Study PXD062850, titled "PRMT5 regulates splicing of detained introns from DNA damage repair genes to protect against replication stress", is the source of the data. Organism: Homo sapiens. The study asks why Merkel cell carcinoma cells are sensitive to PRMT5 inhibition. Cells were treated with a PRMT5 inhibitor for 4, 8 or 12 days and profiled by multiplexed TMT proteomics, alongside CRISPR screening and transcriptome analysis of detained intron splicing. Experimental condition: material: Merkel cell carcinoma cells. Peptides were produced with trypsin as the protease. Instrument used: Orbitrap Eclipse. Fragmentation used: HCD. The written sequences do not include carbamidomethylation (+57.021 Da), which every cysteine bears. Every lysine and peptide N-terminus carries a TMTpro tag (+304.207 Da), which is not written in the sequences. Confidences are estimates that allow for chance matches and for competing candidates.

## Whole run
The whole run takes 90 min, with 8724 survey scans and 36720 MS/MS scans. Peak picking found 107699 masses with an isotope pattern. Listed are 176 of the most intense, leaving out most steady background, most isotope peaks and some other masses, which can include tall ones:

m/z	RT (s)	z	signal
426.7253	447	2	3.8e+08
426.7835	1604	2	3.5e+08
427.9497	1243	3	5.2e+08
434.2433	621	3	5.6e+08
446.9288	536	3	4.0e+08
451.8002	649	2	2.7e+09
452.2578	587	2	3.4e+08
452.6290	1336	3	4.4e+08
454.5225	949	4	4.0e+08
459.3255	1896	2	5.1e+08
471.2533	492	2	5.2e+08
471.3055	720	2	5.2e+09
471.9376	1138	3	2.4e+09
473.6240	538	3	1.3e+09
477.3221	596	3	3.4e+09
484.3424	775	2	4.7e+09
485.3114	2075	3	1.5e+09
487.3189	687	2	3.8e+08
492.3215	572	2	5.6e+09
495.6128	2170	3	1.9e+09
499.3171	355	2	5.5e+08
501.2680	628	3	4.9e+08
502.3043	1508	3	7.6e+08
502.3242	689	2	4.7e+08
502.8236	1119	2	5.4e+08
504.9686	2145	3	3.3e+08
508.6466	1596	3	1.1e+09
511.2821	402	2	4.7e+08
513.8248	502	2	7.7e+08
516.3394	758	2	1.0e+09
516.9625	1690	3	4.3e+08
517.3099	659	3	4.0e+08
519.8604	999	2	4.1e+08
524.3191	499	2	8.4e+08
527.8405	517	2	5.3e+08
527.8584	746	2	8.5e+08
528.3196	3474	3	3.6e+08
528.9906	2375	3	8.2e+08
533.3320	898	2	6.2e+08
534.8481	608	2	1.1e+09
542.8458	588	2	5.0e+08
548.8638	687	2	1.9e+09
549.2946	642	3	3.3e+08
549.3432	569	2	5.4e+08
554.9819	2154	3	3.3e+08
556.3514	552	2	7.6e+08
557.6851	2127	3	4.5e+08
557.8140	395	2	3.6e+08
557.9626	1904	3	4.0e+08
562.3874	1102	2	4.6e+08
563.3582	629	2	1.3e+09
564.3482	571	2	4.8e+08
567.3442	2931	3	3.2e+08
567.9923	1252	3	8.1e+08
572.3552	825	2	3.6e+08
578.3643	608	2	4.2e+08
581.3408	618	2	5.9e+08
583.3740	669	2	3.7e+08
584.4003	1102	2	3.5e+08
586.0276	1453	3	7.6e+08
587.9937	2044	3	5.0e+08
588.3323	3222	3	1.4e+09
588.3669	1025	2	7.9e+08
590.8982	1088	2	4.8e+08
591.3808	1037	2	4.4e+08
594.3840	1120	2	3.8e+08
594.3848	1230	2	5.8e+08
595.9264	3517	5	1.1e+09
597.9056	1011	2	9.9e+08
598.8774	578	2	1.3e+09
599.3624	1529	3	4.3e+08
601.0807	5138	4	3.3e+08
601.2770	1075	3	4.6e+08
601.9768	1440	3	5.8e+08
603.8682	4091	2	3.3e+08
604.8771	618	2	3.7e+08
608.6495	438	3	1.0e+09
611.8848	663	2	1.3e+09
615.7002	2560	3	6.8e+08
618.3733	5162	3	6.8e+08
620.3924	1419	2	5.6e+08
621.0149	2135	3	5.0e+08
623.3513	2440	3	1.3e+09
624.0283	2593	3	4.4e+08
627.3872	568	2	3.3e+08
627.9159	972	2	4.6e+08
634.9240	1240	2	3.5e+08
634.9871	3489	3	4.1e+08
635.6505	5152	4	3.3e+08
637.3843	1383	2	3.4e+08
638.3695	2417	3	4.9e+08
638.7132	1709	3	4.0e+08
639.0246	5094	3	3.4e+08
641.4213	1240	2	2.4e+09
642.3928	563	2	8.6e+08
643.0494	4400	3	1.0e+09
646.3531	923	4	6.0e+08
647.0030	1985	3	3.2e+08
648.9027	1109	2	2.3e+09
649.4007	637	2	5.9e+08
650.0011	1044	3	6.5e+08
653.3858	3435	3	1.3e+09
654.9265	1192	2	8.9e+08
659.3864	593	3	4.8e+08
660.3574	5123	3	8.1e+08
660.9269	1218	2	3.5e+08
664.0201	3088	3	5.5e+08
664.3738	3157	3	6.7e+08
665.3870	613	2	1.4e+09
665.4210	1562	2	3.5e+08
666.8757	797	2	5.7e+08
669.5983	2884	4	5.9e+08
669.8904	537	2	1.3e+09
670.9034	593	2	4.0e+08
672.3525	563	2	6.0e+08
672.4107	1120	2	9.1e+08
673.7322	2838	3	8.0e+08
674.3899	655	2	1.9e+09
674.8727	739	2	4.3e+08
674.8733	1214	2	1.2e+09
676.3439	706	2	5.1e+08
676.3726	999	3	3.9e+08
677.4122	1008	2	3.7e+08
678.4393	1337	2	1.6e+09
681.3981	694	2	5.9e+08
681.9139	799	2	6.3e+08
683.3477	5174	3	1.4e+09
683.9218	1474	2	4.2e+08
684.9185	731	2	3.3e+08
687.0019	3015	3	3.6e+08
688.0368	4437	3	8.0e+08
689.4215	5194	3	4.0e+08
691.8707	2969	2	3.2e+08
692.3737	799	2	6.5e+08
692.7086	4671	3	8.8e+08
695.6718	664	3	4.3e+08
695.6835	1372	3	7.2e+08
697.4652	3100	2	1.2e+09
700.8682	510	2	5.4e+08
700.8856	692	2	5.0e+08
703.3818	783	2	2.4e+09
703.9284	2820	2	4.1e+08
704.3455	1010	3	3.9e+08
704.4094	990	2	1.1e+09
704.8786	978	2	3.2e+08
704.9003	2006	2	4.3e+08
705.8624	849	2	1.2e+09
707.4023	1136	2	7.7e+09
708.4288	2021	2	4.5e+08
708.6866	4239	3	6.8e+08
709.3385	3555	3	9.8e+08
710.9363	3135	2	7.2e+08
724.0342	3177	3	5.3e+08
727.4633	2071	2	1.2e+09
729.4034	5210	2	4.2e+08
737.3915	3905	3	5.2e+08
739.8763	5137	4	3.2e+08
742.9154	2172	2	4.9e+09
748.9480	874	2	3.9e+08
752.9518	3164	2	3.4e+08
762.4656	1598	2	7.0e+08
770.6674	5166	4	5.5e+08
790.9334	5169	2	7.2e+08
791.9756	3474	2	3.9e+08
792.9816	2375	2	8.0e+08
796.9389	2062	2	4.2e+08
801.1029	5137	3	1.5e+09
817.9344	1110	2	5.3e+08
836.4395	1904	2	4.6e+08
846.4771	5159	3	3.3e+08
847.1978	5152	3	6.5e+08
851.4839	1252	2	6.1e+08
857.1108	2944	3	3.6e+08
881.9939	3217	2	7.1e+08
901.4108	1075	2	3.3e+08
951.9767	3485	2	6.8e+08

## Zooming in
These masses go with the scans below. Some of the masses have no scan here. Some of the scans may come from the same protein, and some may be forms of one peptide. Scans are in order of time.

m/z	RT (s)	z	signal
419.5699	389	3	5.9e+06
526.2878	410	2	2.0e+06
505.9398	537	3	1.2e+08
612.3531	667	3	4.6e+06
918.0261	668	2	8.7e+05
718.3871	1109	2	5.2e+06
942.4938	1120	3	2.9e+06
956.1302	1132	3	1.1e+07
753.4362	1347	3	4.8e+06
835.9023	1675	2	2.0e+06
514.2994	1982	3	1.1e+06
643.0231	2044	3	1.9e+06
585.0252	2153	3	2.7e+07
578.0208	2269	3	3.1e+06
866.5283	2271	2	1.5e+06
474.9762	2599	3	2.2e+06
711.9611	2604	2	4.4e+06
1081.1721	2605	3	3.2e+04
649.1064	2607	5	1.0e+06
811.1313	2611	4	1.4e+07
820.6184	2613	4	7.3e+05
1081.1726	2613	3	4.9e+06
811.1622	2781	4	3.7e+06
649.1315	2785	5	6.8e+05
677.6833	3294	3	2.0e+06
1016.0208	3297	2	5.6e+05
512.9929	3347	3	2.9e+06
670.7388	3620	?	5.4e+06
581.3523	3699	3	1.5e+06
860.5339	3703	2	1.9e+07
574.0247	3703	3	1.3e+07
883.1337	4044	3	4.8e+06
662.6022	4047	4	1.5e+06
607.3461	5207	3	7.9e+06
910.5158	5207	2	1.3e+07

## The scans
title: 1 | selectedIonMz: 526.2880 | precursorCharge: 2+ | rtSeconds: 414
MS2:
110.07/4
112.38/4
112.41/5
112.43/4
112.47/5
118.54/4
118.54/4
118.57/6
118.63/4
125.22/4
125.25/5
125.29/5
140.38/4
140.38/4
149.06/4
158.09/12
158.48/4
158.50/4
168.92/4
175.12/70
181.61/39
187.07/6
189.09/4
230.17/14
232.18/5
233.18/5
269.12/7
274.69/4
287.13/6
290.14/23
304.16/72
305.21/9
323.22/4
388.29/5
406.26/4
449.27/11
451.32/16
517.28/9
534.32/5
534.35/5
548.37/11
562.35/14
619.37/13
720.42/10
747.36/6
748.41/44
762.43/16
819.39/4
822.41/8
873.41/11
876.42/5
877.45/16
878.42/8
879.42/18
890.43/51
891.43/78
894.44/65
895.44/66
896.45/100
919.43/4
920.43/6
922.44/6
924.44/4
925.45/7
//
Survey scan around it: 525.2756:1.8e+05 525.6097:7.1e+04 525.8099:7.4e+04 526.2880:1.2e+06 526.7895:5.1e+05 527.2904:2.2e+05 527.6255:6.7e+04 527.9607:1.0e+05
Call: GSLGEER (95%)
Identified fragments: 158.09 = y1-NH3, 175.12 = y1, 287.13 = y2-NH3, 304.16 = y2, 305.21 = intact tag, 449.27 = b2, 517.28 = parent-H2O(2+), 534.35 = a3, 562.35 = b3, 619.37 = b4, 720.42 = a5, 748.41 = b5, 877.45 = b6

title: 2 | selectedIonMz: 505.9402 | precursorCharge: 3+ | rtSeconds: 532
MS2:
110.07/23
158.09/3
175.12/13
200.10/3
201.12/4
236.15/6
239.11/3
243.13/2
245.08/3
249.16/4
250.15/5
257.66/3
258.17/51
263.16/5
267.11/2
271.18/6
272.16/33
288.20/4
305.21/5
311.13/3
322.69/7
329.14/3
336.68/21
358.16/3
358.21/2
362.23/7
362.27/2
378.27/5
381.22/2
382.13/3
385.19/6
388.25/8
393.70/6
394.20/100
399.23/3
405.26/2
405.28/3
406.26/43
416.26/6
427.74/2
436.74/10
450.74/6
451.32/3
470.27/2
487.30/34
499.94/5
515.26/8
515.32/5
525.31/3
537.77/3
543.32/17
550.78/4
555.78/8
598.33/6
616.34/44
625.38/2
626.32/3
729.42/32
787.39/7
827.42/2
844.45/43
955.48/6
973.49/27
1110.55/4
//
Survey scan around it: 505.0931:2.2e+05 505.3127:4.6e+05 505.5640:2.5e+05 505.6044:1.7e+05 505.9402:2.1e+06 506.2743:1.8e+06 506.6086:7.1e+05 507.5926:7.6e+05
Call: THEDIEAQIR (99%)
Identified fragments: 110.07 = H immonium, 158.09 = y1-NH3, 175.12 = y1, 200.10 = internal AQ, 239.11 = internal HE-CO, 243.13 = internal IE, 245.08 = internal ED, 263.16 = b2-H2O(2+), 267.11 = internal HE, 271.18 = y2-NH3, 272.16 = b2(2+), 288.20 = y2, 305.21 = intact tag, 311.13 = internal EAQ-H2O, 329.14 = internal EAQ, 336.68 = b3(2+), 358.16 = internal EDI, 378.27 = a1, 382.13 = internal HED, 385.19 = b4-H2O(2+), 394.20 = b4(2+), 399.23 = y3-NH3, 406.26 = b1, 416.26 = y3, 450.74 = b5(2+), 470.27 = y4-NH3, 487.30 = y4, 499.94 = parent-H2O(3+), 515.26 = b6(2+), 515.32 = a2, 525.31 = b2-H2O, 543.32 = b2, 550.78 = b7(2+), 555.78 = y9(2+), 598.33 = y5-H2O, 616.34 = y5, 729.42 = y6, 787.39 = b4, 827.42 = y7-NH3, 844.45 = y7, 955.48 = y8-H2O, 973.49 = y8, 1110.55 = y9

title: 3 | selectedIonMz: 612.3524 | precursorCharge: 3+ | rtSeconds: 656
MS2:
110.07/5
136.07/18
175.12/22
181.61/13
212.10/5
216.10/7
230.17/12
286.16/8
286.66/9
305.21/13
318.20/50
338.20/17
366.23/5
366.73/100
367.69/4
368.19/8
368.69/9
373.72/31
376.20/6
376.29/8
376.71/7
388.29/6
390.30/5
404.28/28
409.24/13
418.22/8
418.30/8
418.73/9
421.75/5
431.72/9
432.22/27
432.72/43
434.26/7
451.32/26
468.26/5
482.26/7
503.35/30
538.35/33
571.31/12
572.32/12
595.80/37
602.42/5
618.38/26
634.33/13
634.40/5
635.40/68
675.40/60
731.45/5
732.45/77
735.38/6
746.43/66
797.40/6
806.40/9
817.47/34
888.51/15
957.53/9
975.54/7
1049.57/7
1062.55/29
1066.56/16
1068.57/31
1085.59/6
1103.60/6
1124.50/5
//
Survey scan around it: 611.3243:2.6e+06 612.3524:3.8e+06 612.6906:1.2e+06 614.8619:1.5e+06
Call: VVN[Deamidated]GAAASQPPSK (99%)
Identified fragments: 216.10 = internal SQ, 305.21 = intact tag, 318.20 = y3(2+), 366.73 = y4(2+), 376.29 = a1, 404.28 = b1, 421.75 = y5-H2O(2+), 451.32 = y1, 503.35 = b2, 538.35 = y2, 572.32 = y9-NH3(2+), 618.38 = b3, 635.40 = y3, 675.40 = b4, 732.45 = y4, 746.43 = b5, 817.47 = b6, 888.51 = b7, 957.53 = b8-H2O, 975.54 = b8, 1085.59 = b9-H2O, 1103.60 = b9

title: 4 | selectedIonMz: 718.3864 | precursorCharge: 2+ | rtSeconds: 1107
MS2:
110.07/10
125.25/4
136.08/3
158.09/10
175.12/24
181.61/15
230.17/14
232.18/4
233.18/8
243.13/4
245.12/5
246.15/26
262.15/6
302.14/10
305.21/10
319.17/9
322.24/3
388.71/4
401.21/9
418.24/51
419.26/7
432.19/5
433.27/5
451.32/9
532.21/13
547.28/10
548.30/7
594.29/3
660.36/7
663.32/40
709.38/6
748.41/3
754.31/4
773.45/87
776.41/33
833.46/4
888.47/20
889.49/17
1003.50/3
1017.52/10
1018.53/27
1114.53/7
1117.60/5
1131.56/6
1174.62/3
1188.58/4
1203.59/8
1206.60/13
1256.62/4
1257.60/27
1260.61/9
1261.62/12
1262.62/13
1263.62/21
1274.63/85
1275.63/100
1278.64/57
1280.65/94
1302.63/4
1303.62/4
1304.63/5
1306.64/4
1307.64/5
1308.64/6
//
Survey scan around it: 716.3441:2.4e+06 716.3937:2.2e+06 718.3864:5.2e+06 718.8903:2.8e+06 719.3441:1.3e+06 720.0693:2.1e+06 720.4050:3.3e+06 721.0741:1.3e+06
Call: NEDLLEVGSR (90%)
Identified fragments: 158.09 = y1-NH3, 175.12 = y1, 245.12 = y2-NH3, 262.15 = y2, 302.14 = y3-NH3, 305.21 = intact tag, 319.17 = y3, 401.21 = y4-NH3, 418.24 = y4, 419.26 = b1, 547.28 = y5, 548.30 = b2, 660.36 = y6, 663.32 = b3, 709.38 = parent-H2O(2+), 748.41 = a4, 773.45 = y7, 776.41 = b4, 888.47 = y8, 889.49 = b5, 1017.52 = y9, 1018.53 = b6, 1117.60 = b7, 1174.62 = b8

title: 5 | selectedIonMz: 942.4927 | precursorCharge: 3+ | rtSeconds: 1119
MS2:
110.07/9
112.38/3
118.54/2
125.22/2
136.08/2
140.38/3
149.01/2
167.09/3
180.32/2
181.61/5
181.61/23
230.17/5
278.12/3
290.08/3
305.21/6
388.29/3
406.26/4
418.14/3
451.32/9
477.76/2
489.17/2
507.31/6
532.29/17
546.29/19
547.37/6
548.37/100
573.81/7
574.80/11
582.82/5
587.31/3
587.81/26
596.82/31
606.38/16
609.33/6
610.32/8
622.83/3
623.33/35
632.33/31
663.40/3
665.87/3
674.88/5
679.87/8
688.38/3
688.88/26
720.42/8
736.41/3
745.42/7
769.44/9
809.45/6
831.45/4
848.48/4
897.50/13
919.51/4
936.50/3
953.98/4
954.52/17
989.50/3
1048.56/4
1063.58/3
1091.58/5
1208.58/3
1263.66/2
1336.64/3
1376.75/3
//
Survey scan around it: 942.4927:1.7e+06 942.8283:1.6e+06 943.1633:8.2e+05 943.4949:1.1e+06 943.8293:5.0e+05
Call: TTVYQGHTALLQCEAQGDPK (99%)
Identified fragments: 110.07 = H immonium, 136.08 = Y immonium, 290.08 = internal CE, 305.21 = intact tag, 406.26 = b1, 418.14 = internal QCE, 451.32 = y1, 489.17 = internal QCEA, 507.31 = b2, 546.29 = b7(2+), 548.37 = y2, 587.81 = b8-H2O(2+), 596.82 = b8(2+), 606.38 = b3, 623.33 = b9-H2O(2+), 632.33 = b9(2+), 663.40 = y3, 679.87 = b10-H2O(2+), 688.88 = b10(2+), 720.42 = y4, 736.41 = b11-H2O(2+), 745.42 = b11(2+), 769.44 = b4, 809.45 = b12(2+), 831.45 = y5-NH3, 848.48 = y5, 897.50 = b5, 919.51 = y6, 953.98 = b14(2+), 954.52 = b6, 989.50 = b15(2+), 1048.56 = y7, 1063.58 = a7, 1091.58 = b7, 1208.58 = y8, 1263.66 = b9, 1336.64 = y9, 1376.75 = b10

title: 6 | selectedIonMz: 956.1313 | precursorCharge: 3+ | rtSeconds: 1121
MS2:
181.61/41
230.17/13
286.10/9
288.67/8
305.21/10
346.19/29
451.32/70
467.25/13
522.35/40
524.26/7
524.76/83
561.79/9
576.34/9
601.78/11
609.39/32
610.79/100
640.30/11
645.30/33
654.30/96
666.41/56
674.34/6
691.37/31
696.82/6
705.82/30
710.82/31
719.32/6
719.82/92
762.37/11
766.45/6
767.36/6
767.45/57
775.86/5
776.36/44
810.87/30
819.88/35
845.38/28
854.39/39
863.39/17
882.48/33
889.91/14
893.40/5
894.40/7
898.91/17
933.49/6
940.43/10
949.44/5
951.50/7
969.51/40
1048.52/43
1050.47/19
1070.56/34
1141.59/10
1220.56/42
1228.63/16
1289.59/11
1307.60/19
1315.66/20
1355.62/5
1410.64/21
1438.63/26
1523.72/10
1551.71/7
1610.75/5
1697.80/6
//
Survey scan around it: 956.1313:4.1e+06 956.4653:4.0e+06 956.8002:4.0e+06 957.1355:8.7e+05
Call: RDDIEDGDSMISSATSDTGSAK (99%)
Identified fragments: 288.67 = b2(2+), 305.21 = intact tag, 346.19 = b3(2+), 451.32 = y1, 467.25 = b5(2+), 522.35 = y2, 524.76 = b6(2+), 576.34 = b2, 601.78 = b8-H2O(2+), 609.39 = y3, 610.79 = b8(2+), 645.30 = b9-H2O(2+), 654.30 = b9(2+), 666.41 = y4, 674.34 = b3-NH3, 691.37 = b3, 710.82 = b10-H2O(2+), 719.82 = b10(2+), 767.36 = b11-H2O(2+), 767.45 = y5, 776.36 = b11(2+), 810.87 = b12-H2O(2+), 819.88 = b12(2+), 854.39 = b13-H2O(2+), 863.39 = b13(2+), 882.48 = y6, 889.91 = b14-H2O(2+), 898.91 = b14(2+), 933.49 = b5, 940.43 = b15-H2O(2+), 949.44 = b15(2+), 951.50 = y7-H2O, 969.51 = y7, 1048.52 = b6, 1050.47 = b17(2+), 1070.56 = y8, 1141.59 = y9, 1220.56 = b8, 1228.63 = y10, 1289.59 = b9-H2O, 1307.60 = b9, 1315.66 = y11, 1410.64 = a10, 1438.63 = b10, 1523.72 = a11, 1551.71 = b11

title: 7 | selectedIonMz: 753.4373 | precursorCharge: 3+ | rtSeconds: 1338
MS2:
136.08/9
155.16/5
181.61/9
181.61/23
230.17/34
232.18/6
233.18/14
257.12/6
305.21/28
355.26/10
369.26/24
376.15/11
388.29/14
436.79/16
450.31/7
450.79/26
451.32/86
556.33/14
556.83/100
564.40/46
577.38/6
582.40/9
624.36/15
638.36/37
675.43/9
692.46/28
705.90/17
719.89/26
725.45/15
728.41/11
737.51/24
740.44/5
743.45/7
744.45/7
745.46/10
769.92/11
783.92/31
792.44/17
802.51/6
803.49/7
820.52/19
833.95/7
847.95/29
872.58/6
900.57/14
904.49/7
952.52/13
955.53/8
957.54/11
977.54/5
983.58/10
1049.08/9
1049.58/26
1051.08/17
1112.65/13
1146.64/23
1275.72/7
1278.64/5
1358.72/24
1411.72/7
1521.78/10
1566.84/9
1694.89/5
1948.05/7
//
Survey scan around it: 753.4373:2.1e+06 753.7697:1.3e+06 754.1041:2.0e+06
Call: KYPDYYQQIK (99%)
Identified fragments: 136.08 = Y immonium, 257.12 = internal QQ, 305.21 = intact tag, 369.26 = b1(2+), 376.15 = internal YPD, 450.79 = b2(2+), 451.32 = y1, 556.83 = b4(2+), 564.40 = y2, 638.36 = b5(2+), 675.43 = y3-NH3, 692.46 = y3, 719.89 = b6(2+), 737.51 = b1, 783.92 = b7(2+), 802.51 = y4-H2O, 803.49 = y4-NH3, 820.52 = y4, 847.95 = b8(2+), 872.58 = a2, 900.57 = b2, 904.49 = b9(2+), 983.58 = y5, 1112.65 = b4, 1146.64 = y6, 1275.72 = b5, 1358.72 = y8, 1521.78 = y9, 1566.84 = b7, 1694.89 = b8

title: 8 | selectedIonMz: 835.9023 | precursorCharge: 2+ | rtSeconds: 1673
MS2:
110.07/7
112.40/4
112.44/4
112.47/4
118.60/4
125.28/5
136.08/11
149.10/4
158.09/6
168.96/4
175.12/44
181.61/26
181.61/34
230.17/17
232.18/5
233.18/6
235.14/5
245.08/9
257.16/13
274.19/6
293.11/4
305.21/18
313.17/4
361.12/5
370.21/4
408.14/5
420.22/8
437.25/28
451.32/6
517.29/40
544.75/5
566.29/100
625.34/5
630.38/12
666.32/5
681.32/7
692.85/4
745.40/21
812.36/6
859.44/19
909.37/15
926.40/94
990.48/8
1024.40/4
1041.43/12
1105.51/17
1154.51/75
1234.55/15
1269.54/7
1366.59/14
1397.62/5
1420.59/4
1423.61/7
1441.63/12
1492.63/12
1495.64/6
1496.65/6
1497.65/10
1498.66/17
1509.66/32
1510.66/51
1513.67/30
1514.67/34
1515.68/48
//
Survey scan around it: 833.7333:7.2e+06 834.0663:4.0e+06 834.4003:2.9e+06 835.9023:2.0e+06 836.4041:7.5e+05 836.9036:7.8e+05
Call: PDIDNMDEYVR (99%)
Identified fragments: 136.08 = Y immonium, 158.09 = y1-NH3, 175.12 = y1, 245.08 = internal DE, 257.16 = y2-NH3, 274.19 = y2, 293.11 = internal EY, 305.21 = intact tag, 361.12 = internal DNM, 408.14 = internal DEY, 420.22 = y3-NH3, 437.25 = y3, 517.29 = b2, 566.29 = y4, 630.38 = b3, 681.32 = y5, 745.40 = b4, 812.36 = y6, 859.44 = b5, 909.37 = y7-NH3, 926.40 = y7, 990.48 = b6, 1024.40 = y8-NH3, 1041.43 = y8, 1105.51 = b7, 1154.51 = y9, 1234.55 = b8, 1269.54 = y10, 1397.62 = b9

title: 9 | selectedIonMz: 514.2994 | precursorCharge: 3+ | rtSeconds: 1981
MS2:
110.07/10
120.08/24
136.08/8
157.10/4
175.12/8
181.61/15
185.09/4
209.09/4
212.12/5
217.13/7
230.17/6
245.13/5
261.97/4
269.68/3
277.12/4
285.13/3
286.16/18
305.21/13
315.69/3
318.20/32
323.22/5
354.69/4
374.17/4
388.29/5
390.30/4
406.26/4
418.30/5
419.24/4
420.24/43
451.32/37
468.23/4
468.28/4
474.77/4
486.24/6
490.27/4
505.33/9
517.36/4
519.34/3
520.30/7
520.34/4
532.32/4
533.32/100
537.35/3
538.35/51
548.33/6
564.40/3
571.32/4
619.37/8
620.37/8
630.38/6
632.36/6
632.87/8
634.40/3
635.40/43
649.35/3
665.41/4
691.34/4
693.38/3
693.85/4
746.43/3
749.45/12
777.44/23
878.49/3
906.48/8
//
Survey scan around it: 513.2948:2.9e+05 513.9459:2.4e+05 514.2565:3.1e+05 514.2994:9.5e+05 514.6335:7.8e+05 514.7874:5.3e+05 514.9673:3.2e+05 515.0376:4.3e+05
Call: DLPFEPSK (99%)
Identified fragments: 120.08 = F immonium, 157.10 = internal PS-CO, 185.09 = internal PS, 217.13 = internal PF-CO, 245.13 = internal PF, 269.68 = y2(2+), 277.12 = internal FE, 305.21 = intact tag, 318.20 = y3(2+), 374.17 = internal PFE, 420.24 = b1, 451.32 = y1, 505.33 = a2, 520.34 = y2-H2O, 533.32 = b2, 538.35 = y2, 630.38 = b3, 635.40 = y3, 746.43 = y4-H2O, 749.45 = a4, 777.44 = b4, 878.49 = a5, 906.48 = b5

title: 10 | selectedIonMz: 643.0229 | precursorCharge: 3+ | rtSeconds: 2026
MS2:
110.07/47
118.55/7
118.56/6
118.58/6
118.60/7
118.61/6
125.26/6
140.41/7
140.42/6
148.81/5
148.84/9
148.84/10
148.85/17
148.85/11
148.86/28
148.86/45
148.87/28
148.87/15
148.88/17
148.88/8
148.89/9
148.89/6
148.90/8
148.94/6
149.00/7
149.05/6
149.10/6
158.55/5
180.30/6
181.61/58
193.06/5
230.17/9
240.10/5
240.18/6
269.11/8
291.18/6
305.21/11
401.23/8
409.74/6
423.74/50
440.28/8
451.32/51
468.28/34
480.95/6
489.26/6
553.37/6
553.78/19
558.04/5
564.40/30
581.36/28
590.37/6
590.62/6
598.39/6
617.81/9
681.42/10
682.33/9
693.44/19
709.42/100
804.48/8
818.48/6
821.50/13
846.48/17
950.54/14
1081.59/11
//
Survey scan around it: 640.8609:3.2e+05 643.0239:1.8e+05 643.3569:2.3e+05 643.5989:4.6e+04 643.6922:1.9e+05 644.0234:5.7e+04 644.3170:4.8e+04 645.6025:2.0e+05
Call: YIQHMEQELK (99%)
Identified fragments: 110.07 = H immonium, 269.11 = internal HM, 305.21 = intact tag, 423.74 = b4(2+), 440.28 = a1, 451.32 = y1, 468.28 = b1, 489.26 = b5(2+), 553.37 = a2, 553.78 = b6(2+), 564.40 = y2, 581.36 = b2, 617.81 = b7(2+), 681.42 = a3, 682.33 = b8(2+), 693.44 = y3, 709.42 = b3, 804.48 = y4-NH3, 818.48 = a4, 821.50 = y4, 846.48 = b4, 950.54 = y5, 1081.59 = y6

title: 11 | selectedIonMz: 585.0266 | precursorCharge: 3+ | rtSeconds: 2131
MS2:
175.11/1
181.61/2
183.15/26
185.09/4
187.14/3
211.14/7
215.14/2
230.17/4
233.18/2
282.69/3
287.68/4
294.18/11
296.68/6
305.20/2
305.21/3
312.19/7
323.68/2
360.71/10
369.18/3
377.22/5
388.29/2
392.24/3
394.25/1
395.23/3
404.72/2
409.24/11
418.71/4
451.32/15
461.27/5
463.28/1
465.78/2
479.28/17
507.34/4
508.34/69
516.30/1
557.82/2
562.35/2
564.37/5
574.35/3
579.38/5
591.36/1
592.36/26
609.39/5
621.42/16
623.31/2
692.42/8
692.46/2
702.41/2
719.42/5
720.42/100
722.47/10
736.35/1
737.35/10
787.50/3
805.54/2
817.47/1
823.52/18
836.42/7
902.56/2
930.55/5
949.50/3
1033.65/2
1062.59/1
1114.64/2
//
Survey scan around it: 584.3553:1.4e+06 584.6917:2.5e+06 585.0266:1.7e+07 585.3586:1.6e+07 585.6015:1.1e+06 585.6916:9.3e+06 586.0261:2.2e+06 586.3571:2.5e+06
Call: SSLQPITTLGK (99%)
Identified fragments: 183.15 = internal PI-CO, 187.14 = internal IT-CO, 211.14 = internal PI, 215.14 = internal IT, 294.18 = internal PIT-H2O, 305.21 = intact tag, 312.19 = internal PIT, 392.24 = b1, 451.32 = y1, 461.27 = b2-H2O, 479.28 = b2, 508.34 = y2, 564.37 = a3, 574.35 = b3-H2O, 592.36 = b3, 621.42 = y3, 692.42 = a4, 702.41 = b4-H2O, 720.42 = b4, 722.47 = y4, 817.47 = b5, 823.52 = y5, 902.56 = a6, 930.55 = b6, 1033.65 = y7, 1114.64 = b8-H2O

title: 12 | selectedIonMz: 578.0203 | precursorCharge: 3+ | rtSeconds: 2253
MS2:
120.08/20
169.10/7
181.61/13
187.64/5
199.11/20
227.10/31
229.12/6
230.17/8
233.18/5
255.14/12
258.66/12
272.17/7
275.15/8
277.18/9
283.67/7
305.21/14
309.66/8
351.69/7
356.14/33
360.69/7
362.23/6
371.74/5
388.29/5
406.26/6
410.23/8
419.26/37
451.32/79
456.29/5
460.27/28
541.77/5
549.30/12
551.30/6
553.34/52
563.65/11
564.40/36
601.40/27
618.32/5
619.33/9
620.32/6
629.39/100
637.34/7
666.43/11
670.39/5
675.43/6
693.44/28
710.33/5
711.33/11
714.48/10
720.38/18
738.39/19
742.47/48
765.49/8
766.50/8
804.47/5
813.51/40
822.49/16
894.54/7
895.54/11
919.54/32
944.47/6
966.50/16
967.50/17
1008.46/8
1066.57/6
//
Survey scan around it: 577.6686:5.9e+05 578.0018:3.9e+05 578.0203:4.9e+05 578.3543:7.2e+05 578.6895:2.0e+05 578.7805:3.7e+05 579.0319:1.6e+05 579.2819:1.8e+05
Call: GGPILAPEEIK (99%)
Identified fragments: 169.10 = internal AP, 199.11 = internal PE-CO, 227.10 = internal PE, 305.21 = intact tag, 356.14 = internal PEE, 362.23 = b1, 419.26 = b2, 451.32 = y1, 460.27 = y5(2+), 564.40 = y2, 601.40 = a4, 629.39 = b4, 675.43 = y3-H2O, 693.44 = y3, 714.48 = a5, 742.47 = b5, 804.47 = y4-H2O, 813.51 = b6, 822.49 = y4, 919.54 = y5
Probably mixed in: TSGSTVEVIPALPR, 3+, precursor 577.67. Ions: 272.17 = y2, 456.29 = y4, 553.34 = y5, 637.34 = b4, 666.43 = y6, 738.39 = b5, 765.49 = y7, 894.54 = y8, 966.50 = b7

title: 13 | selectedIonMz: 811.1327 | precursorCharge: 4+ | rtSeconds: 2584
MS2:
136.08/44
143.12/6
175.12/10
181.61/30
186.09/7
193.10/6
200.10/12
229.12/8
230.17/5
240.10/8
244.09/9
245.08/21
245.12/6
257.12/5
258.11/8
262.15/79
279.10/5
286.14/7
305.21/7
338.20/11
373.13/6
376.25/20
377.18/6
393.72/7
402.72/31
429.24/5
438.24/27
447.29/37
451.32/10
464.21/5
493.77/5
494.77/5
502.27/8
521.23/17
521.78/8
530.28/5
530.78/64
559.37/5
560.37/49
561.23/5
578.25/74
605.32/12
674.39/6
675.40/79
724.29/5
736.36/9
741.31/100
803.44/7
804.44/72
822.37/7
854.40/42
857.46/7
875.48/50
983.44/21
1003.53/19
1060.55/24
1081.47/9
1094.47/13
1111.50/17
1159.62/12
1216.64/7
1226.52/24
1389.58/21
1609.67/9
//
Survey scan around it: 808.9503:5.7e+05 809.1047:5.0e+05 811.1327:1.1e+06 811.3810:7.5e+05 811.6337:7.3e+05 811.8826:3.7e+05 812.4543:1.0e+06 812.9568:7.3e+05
Call: AALDEAQGVGLDSTGYYDQEIYGGSDSR (99%)
Identified fragments: 136.08 = Y immonium, 175.12 = y1, 186.09 = internal QG, 200.10 = internal AQ, 229.12 = internal LD, 240.10 = internal QE-H2O, 244.09 = internal DQ, 245.08 = internal DE, 245.12 = y2-NH3, 257.12 = internal AQG, 258.11 = internal QE, 262.15 = y2, 279.10 = internal YD, 286.14 = internal GLD, 305.21 = intact tag, 373.13 = internal DQE, 376.25 = b1, 377.18 = y3, 447.29 = b2, 464.21 = y4, 521.23 = y5, 560.37 = b3, 561.23 = y6-NH3, 578.25 = y6, 675.40 = b4, 724.29 = y7-NH3, 741.31 = y7, 804.44 = b5, 854.40 = y8, 857.46 = b6-H2O, 875.48 = b6, 983.44 = y9, 1003.53 = b7, 1060.55 = b8, 1094.47 = y10-NH3, 1111.50 = y10, 1159.62 = b9, 1216.64 = b10, 1226.52 = y11, 1389.58 = y12, 1609.67 = y14

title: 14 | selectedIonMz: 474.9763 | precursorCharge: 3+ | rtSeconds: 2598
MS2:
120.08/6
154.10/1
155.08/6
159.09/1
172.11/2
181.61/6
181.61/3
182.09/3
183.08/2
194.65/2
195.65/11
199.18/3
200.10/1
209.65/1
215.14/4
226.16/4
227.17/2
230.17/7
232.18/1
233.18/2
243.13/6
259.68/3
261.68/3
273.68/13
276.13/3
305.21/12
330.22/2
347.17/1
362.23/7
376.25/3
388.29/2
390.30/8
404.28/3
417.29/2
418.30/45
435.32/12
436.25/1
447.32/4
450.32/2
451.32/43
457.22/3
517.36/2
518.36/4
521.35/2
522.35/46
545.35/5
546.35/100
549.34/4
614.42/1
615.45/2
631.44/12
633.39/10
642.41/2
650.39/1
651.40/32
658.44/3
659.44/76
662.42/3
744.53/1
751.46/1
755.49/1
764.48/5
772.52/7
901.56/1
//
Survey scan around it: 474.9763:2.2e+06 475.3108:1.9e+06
Call: IQLLEAK (99%)
Identified fragments: 199.18 = internal LL-CO, 215.14 = internal LE-CO, 226.16 = y1(2+), 227.17 = internal LL, 243.13 = internal LE, 261.68 = y2(2+), 305.21 = intact tag, 390.30 = a1, 418.30 = b1, 451.32 = y1, 518.36 = a2, 522.35 = y2, 546.35 = b2, 631.44 = a3, 633.39 = y3-H2O, 642.41 = b3-NH3, 651.40 = y3, 659.44 = b3, 744.53 = a4, 755.49 = b4-NH3, 764.48 = y4, 772.52 = b4, 901.56 = b5

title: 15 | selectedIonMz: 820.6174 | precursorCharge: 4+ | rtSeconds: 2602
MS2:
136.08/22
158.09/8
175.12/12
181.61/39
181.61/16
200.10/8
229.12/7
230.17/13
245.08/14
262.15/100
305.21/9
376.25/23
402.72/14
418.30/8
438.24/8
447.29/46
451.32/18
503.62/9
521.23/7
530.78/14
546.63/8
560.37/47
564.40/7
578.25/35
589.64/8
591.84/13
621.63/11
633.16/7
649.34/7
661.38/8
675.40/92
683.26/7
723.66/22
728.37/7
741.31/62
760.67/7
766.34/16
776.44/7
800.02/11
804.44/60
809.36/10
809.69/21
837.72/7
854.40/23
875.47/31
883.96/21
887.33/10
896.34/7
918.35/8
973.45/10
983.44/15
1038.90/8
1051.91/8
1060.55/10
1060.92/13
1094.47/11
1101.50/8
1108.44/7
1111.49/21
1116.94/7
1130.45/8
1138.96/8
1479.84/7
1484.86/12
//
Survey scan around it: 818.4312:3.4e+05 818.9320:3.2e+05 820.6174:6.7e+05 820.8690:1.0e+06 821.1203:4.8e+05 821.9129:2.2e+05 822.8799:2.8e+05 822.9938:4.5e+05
Against scan 13, this peptide measures about 37.94 Da heavier. Shared peaks include scan 13's y1, y2, y5, y6, y7, y8, y9 and y10.
Call: AALDEAQGVGLDSTGYYDQEIYGGSDSR and a calcium ion in place of two protons (+37.947 Da), position not fixed by the fragments (90%)
Identified fragments: 136.08 = Y immonium, 158.09 = y1-NH3, 175.12 = y1, 200.10 = internal AQ, 229.12 = internal LD, 245.08 = internal DE, 262.15 = y2, 305.21 = intact tag, 376.25 = b1, 447.29 = b2, 521.23 = y5, 560.37 = b3, 578.25 = y6, 675.40 = b4, 741.31 = y7, 776.44 = a5, 804.44 = b5, 854.40 = y8, 875.47 = b6, 983.44 = y9, 1051.91 = y19-H2O(2+), 1060.55 = b8, 1060.92 = y19(2+), 1094.47 = y10-NH3, 1111.49 = y10, 1130.45 = y21-NH3(2+), 1138.96 = y21(2+)

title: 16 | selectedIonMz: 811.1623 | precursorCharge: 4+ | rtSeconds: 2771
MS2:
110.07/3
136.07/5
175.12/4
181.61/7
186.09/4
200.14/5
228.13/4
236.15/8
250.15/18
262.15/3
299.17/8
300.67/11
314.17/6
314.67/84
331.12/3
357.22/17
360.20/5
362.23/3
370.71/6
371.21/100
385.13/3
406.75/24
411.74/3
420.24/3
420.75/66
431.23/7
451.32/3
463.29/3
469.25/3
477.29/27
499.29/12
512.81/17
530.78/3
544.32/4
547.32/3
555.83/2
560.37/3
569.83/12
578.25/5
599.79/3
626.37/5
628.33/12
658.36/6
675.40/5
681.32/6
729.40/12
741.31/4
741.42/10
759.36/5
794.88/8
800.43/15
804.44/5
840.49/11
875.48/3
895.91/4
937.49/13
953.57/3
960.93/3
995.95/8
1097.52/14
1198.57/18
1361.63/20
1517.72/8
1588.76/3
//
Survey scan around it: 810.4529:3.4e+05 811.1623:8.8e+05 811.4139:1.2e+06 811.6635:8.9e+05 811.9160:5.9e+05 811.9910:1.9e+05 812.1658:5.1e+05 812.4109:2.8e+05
Call: GHELVLANIAESDAGVYTCHAANLAGQR (99%)
Identified fragments: 110.07 = H immonium, 136.07 = Y immonium, 175.12 = y1, 186.09 = internal AN, 200.14 = internal NI-CO, 228.13 = internal NI, 250.15 = b2(2+), 299.17 = internal LAN, 314.17 = internal IAE, 314.67 = b3(2+), 331.12 = internal SDAG, 360.20 = y3, 362.23 = b1, 371.21 = b4(2+), 411.74 = b5-H2O(2+), 420.75 = b5(2+), 431.23 = y4, 469.25 = y9(2+), 477.29 = b6(2+), 499.29 = b2, 512.81 = b7(2+), 544.32 = y5, 569.83 = b8(2+), 599.79 = y11(2+), 626.37 = b9(2+), 628.33 = b3, 658.36 = y6, 681.32 = y12(2+), 729.40 = y7, 741.42 = b4, 759.36 = y14(2+), 794.88 = y15(2+), 800.43 = y8, 840.49 = b5, 895.91 = y17(2+), 937.49 = y9, 953.57 = b6, 995.95 = y19(2+), 1097.52 = y10, 1198.57 = y11, 1361.63 = y12, 1517.72 = y14, 1588.76 = y15

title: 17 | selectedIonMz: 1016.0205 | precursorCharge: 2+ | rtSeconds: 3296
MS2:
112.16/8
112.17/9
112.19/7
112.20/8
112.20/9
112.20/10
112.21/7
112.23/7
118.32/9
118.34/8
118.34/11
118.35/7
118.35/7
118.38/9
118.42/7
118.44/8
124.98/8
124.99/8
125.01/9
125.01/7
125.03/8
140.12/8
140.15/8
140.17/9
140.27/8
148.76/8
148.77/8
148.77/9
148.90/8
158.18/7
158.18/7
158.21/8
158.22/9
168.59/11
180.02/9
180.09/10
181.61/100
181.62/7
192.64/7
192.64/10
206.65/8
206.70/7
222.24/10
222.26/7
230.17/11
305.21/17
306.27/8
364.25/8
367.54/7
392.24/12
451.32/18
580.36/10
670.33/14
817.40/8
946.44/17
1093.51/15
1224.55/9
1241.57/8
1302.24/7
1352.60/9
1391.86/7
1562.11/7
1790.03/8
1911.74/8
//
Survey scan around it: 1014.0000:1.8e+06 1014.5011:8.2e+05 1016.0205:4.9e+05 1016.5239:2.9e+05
Call: SYDFEFMQVEK (99%)
Identified fragments: 305.21 = intact tag, 364.25 = a1, 392.24 = b1, 451.32 = y1, 580.36 = y2, 670.33 = b3, 817.40 = b4, 946.44 = b5, 1093.51 = b6, 1224.55 = b7, 1352.60 = b8

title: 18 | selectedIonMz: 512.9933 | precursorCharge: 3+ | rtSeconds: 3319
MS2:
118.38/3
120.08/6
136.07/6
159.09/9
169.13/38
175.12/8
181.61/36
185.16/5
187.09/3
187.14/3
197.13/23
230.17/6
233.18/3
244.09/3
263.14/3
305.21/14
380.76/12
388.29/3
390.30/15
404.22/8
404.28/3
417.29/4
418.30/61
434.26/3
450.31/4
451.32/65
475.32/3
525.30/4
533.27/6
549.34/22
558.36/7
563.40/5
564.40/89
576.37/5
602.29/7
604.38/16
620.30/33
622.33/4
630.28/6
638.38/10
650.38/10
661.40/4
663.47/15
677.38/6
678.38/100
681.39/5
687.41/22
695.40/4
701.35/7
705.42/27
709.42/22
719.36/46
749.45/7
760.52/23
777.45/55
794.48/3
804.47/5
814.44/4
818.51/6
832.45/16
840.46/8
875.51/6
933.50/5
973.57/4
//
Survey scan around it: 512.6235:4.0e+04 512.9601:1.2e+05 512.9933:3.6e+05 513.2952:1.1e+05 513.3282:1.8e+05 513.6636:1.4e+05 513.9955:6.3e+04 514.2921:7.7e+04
Call: IMEVPVIK (99%)
Identified fragments: 169.13 = internal VP-CO, 197.13 = internal VP, 305.21 = intact tag, 380.76 = y4(2+), 390.30 = a1, 418.30 = b1, 451.32 = y1, 549.34 = b2, 564.40 = y2, 650.38 = a3, 663.47 = y3, 678.38 = b3, 749.45 = a4, 760.52 = y4, 777.45 = b4, 973.57 = b6

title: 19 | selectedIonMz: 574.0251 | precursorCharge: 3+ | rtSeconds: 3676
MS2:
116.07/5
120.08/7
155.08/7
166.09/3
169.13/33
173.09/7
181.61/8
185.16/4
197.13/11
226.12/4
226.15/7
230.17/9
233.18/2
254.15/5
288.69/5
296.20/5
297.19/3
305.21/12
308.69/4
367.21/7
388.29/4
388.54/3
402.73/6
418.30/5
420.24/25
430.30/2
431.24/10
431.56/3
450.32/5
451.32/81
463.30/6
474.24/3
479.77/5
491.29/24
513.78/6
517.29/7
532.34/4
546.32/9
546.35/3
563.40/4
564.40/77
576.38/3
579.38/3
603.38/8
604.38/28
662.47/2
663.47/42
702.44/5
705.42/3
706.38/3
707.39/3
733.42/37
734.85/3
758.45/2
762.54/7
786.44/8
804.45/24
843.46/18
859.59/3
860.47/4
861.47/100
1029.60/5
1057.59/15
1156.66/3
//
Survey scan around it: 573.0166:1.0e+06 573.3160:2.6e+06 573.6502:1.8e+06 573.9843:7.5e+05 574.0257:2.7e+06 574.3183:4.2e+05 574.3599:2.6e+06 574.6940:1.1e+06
Call: WIEAGPVVLK (99%)
Identified fragments: 155.08 = internal GP, 169.13 = internal PV-CO, 197.13 = internal PV, 226.12 = internal AGP, 254.15 = internal GPV, 296.20 = internal PVV, 305.21 = intact tag, 430.30 = y5(2+), 451.32 = y1, 463.30 = a1, 491.29 = b1, 564.40 = y2, 576.38 = a2, 604.38 = b2, 663.47 = y3, 705.42 = a3, 733.42 = b3, 762.54 = y4, 786.44 = b4-H2O, 804.45 = b4, 843.46 = b5-H2O, 859.59 = y5, 861.47 = b5, 1029.60 = a7, 1057.59 = b7, 1156.66 = b8

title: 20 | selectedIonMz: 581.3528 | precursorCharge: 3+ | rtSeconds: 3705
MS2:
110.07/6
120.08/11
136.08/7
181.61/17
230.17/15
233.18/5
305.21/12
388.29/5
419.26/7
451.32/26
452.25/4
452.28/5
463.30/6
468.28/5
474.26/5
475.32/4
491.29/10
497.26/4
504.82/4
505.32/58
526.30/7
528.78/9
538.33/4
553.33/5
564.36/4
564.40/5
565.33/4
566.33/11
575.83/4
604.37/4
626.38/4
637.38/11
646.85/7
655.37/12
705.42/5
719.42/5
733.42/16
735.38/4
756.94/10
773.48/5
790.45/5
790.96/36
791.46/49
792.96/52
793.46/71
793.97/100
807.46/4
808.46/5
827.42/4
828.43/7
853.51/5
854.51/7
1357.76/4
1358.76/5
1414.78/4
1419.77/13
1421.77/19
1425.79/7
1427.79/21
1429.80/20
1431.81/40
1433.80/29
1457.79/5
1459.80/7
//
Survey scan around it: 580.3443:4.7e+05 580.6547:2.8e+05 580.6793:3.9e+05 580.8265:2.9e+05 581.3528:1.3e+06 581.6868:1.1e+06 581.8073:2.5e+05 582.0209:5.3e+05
Call: unassigned

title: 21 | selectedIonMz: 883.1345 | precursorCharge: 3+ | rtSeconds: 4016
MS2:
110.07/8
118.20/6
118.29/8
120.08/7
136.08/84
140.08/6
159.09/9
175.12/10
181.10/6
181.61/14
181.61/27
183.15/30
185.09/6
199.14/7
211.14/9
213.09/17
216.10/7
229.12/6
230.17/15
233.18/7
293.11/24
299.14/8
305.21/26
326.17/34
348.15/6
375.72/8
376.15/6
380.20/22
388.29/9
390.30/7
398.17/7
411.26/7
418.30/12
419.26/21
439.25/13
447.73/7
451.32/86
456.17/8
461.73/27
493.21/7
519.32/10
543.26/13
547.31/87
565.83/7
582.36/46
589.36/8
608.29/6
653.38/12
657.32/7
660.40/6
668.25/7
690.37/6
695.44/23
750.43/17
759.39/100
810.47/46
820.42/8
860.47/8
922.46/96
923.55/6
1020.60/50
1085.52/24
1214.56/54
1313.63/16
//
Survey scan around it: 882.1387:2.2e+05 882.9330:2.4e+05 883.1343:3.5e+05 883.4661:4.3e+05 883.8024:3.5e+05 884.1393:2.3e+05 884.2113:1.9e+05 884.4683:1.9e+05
Call: NQPDYYEVVSQPIDLMK (99%)
Identified fragments: 136.08 = Y immonium, 183.15 = internal PI-CO, 185.09 = internal PD-CO, 199.14 = internal VV, 211.14 = internal PI, 213.09 = internal PD, 216.10 = internal SQ, 229.12 = internal EV, 293.11 = internal YE, 305.21 = intact tag, 326.17 = internal PID, 376.15 = internal PDY, 419.26 = b1, 439.25 = internal PIDL, 451.32 = y1, 456.17 = internal YYE, 519.32 = a2, 547.31 = b2, 565.83 = y7-H2O(2+), 582.36 = y2, 668.25 = internal PDYYE, 695.44 = y3, 759.39 = b4, 810.47 = y4, 922.46 = b5, 923.55 = y5, 1020.60 = y6, 1085.52 = b6, 1214.56 = b7, 1313.63 = b8

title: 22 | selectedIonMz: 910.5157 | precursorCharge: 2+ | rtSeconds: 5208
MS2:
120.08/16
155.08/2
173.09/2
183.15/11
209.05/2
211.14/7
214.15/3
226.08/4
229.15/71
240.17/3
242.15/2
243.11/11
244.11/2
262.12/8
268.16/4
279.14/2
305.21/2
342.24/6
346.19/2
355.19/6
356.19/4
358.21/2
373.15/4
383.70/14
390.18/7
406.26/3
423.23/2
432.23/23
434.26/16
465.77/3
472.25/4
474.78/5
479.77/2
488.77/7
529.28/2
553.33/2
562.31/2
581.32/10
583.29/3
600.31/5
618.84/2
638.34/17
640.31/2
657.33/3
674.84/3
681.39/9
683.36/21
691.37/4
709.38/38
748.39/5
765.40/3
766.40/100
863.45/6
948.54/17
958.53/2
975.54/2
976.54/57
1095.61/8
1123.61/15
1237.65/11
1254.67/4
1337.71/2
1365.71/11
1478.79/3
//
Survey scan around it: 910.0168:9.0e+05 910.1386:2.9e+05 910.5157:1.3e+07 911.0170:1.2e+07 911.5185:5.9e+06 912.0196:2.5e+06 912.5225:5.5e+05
Call: EFGAGPLFNQILPL (99%)
Identified fragments: 120.08 = F immonium, 155.08 = internal GP, 211.14 = y2-H2O, 214.15 = internal QI-CO, 229.15 = y2, 242.15 = internal QI, 243.11 = internal NQ, 262.12 = internal FN, 268.16 = internal GPL, 305.21 = intact tag, 342.24 = y3, 356.19 = internal NQI, 358.21 = internal PLF, 390.18 = internal FNQ, 406.26 = a1, 434.26 = b1, 472.25 = internal PLFN, 553.33 = a2, 581.32 = b2, 600.31 = internal PLFNQ, 638.34 = b3, 681.39 = a4, 691.37 = b4-H2O, 709.38 = b4, 748.39 = b5-H2O, 766.40 = b5, 863.45 = b6, 948.54 = a7, 958.53 = b7-H2O, 976.54 = b7, 1095.61 = a8, 1123.61 = b8, 1237.65 = b9, 1337.71 = a10, 1365.71 = b10, 1478.79 = b11

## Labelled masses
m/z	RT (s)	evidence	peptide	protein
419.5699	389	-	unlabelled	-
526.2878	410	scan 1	GSLGEER	PBRM1 (or a close relative)
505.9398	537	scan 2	THEDIEAQIR	SF3B1
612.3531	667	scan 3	VVN[Deamidated]GAAASQPPSK	SF3B1
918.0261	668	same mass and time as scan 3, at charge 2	VVN[Deamidated]GAAASQPPSK	SF3B1
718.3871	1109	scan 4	NEDLLEVGSR	-
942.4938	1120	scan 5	TTVYQGHTALLQCEAQGDPK	PTK7
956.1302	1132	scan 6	RDDIEDGDSMISSATSDTGSAK	PBRM1
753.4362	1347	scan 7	KYPDYYQQIK	PBRM1
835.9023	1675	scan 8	PDIDNMDEYVR	SF3B1
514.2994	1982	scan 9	DLPFEPSK	ECT2
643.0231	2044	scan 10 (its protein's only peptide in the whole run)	YIQHMEQELK	RNF25 (rests on one peptide)
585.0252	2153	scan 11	SSLQPITTLGK	PTK7
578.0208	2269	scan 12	GGPILAPEEIK	ECT2
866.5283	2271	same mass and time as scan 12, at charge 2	GGPILAPEEIK	ECT2
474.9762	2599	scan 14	IQLLEAK	PBRM1
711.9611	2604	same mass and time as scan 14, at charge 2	IQLLEAK	PBRM1
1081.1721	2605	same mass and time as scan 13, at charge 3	AALDEAQGVGLDSTGYYDQEIYGGSDSR	SF3B1
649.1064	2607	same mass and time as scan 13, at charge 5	AALDEAQGVGLDSTGYYDQEIYGGSDSR	SF3B1
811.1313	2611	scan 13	AALDEAQGVGLDSTGYYDQEIYGGSDSR	SF3B1
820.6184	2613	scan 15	AALDEAQGVGLDSTGYYDQEIYGGSDSR and a calcium ion in place of two protons (+37.947 Da), position not fixed by the fragments	SF3B1
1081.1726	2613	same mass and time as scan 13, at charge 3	AALDEAQGVGLDSTGYYDQEIYGGSDSR	SF3B1
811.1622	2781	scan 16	GHELVLANIAESDAGVYTCHAANLAGQR	PTK7
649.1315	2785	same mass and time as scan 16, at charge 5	GHELVLANIAESDAGVYTCHAANLAGQR	PTK7
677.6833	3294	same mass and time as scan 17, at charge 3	SYDFEFMQVEK	VPS26A
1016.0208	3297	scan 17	SYDFEFMQVEK	VPS26A
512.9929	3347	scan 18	IMEVPVIK	ECT2
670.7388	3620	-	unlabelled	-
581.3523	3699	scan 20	unlabelled	-
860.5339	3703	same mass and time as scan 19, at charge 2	WIEAGPVVLK	PTK7
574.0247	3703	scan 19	WIEAGPVVLK	PTK7
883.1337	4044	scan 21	NQPDYYEVVSQPIDLMK	PBRM1
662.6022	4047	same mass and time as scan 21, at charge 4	NQPDYYEVVSQPIDLMK	PBRM1
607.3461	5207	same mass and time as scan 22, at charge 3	EFGAGPLFNQILPL	SF3B1
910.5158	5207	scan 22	EFGAGPLFNQILPL	SF3B1

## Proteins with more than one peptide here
- Scans 1, 6, 7, 14 and 21: 5 peptides of Protein polybromo-1 (PBRM1, Q86U86). These scans cover residues 80-96, 318-324, 416-425, 490-511 and 1309-1315 of its 1689 residues. 1 of the peptides could also come from a close relative.
- Scans 2, 3, 8, 13, 15 and 22: 5 peptides of Splicing factor 3B subunit 1 (SF3B1, O75533). These scans cover residues 7-16, 23-50, 183-195, 525-538 and 615-625 of its 1304 residues.
- Scans 5, 11, 16 and 19: 4 peptides of Inactive tyrosine-protein kinase 7 (PTK7, Q13308). These scans cover residues 123-132, 373-400, 601-620 and 794-804 of its 1070 residues.
- Scans 9, 12 and 18: 3 peptides of Protein ECT2 (ECT2, Q9H8V3). These scans cover residues 74-81, 320-327 and 489-499 of its 914 residues.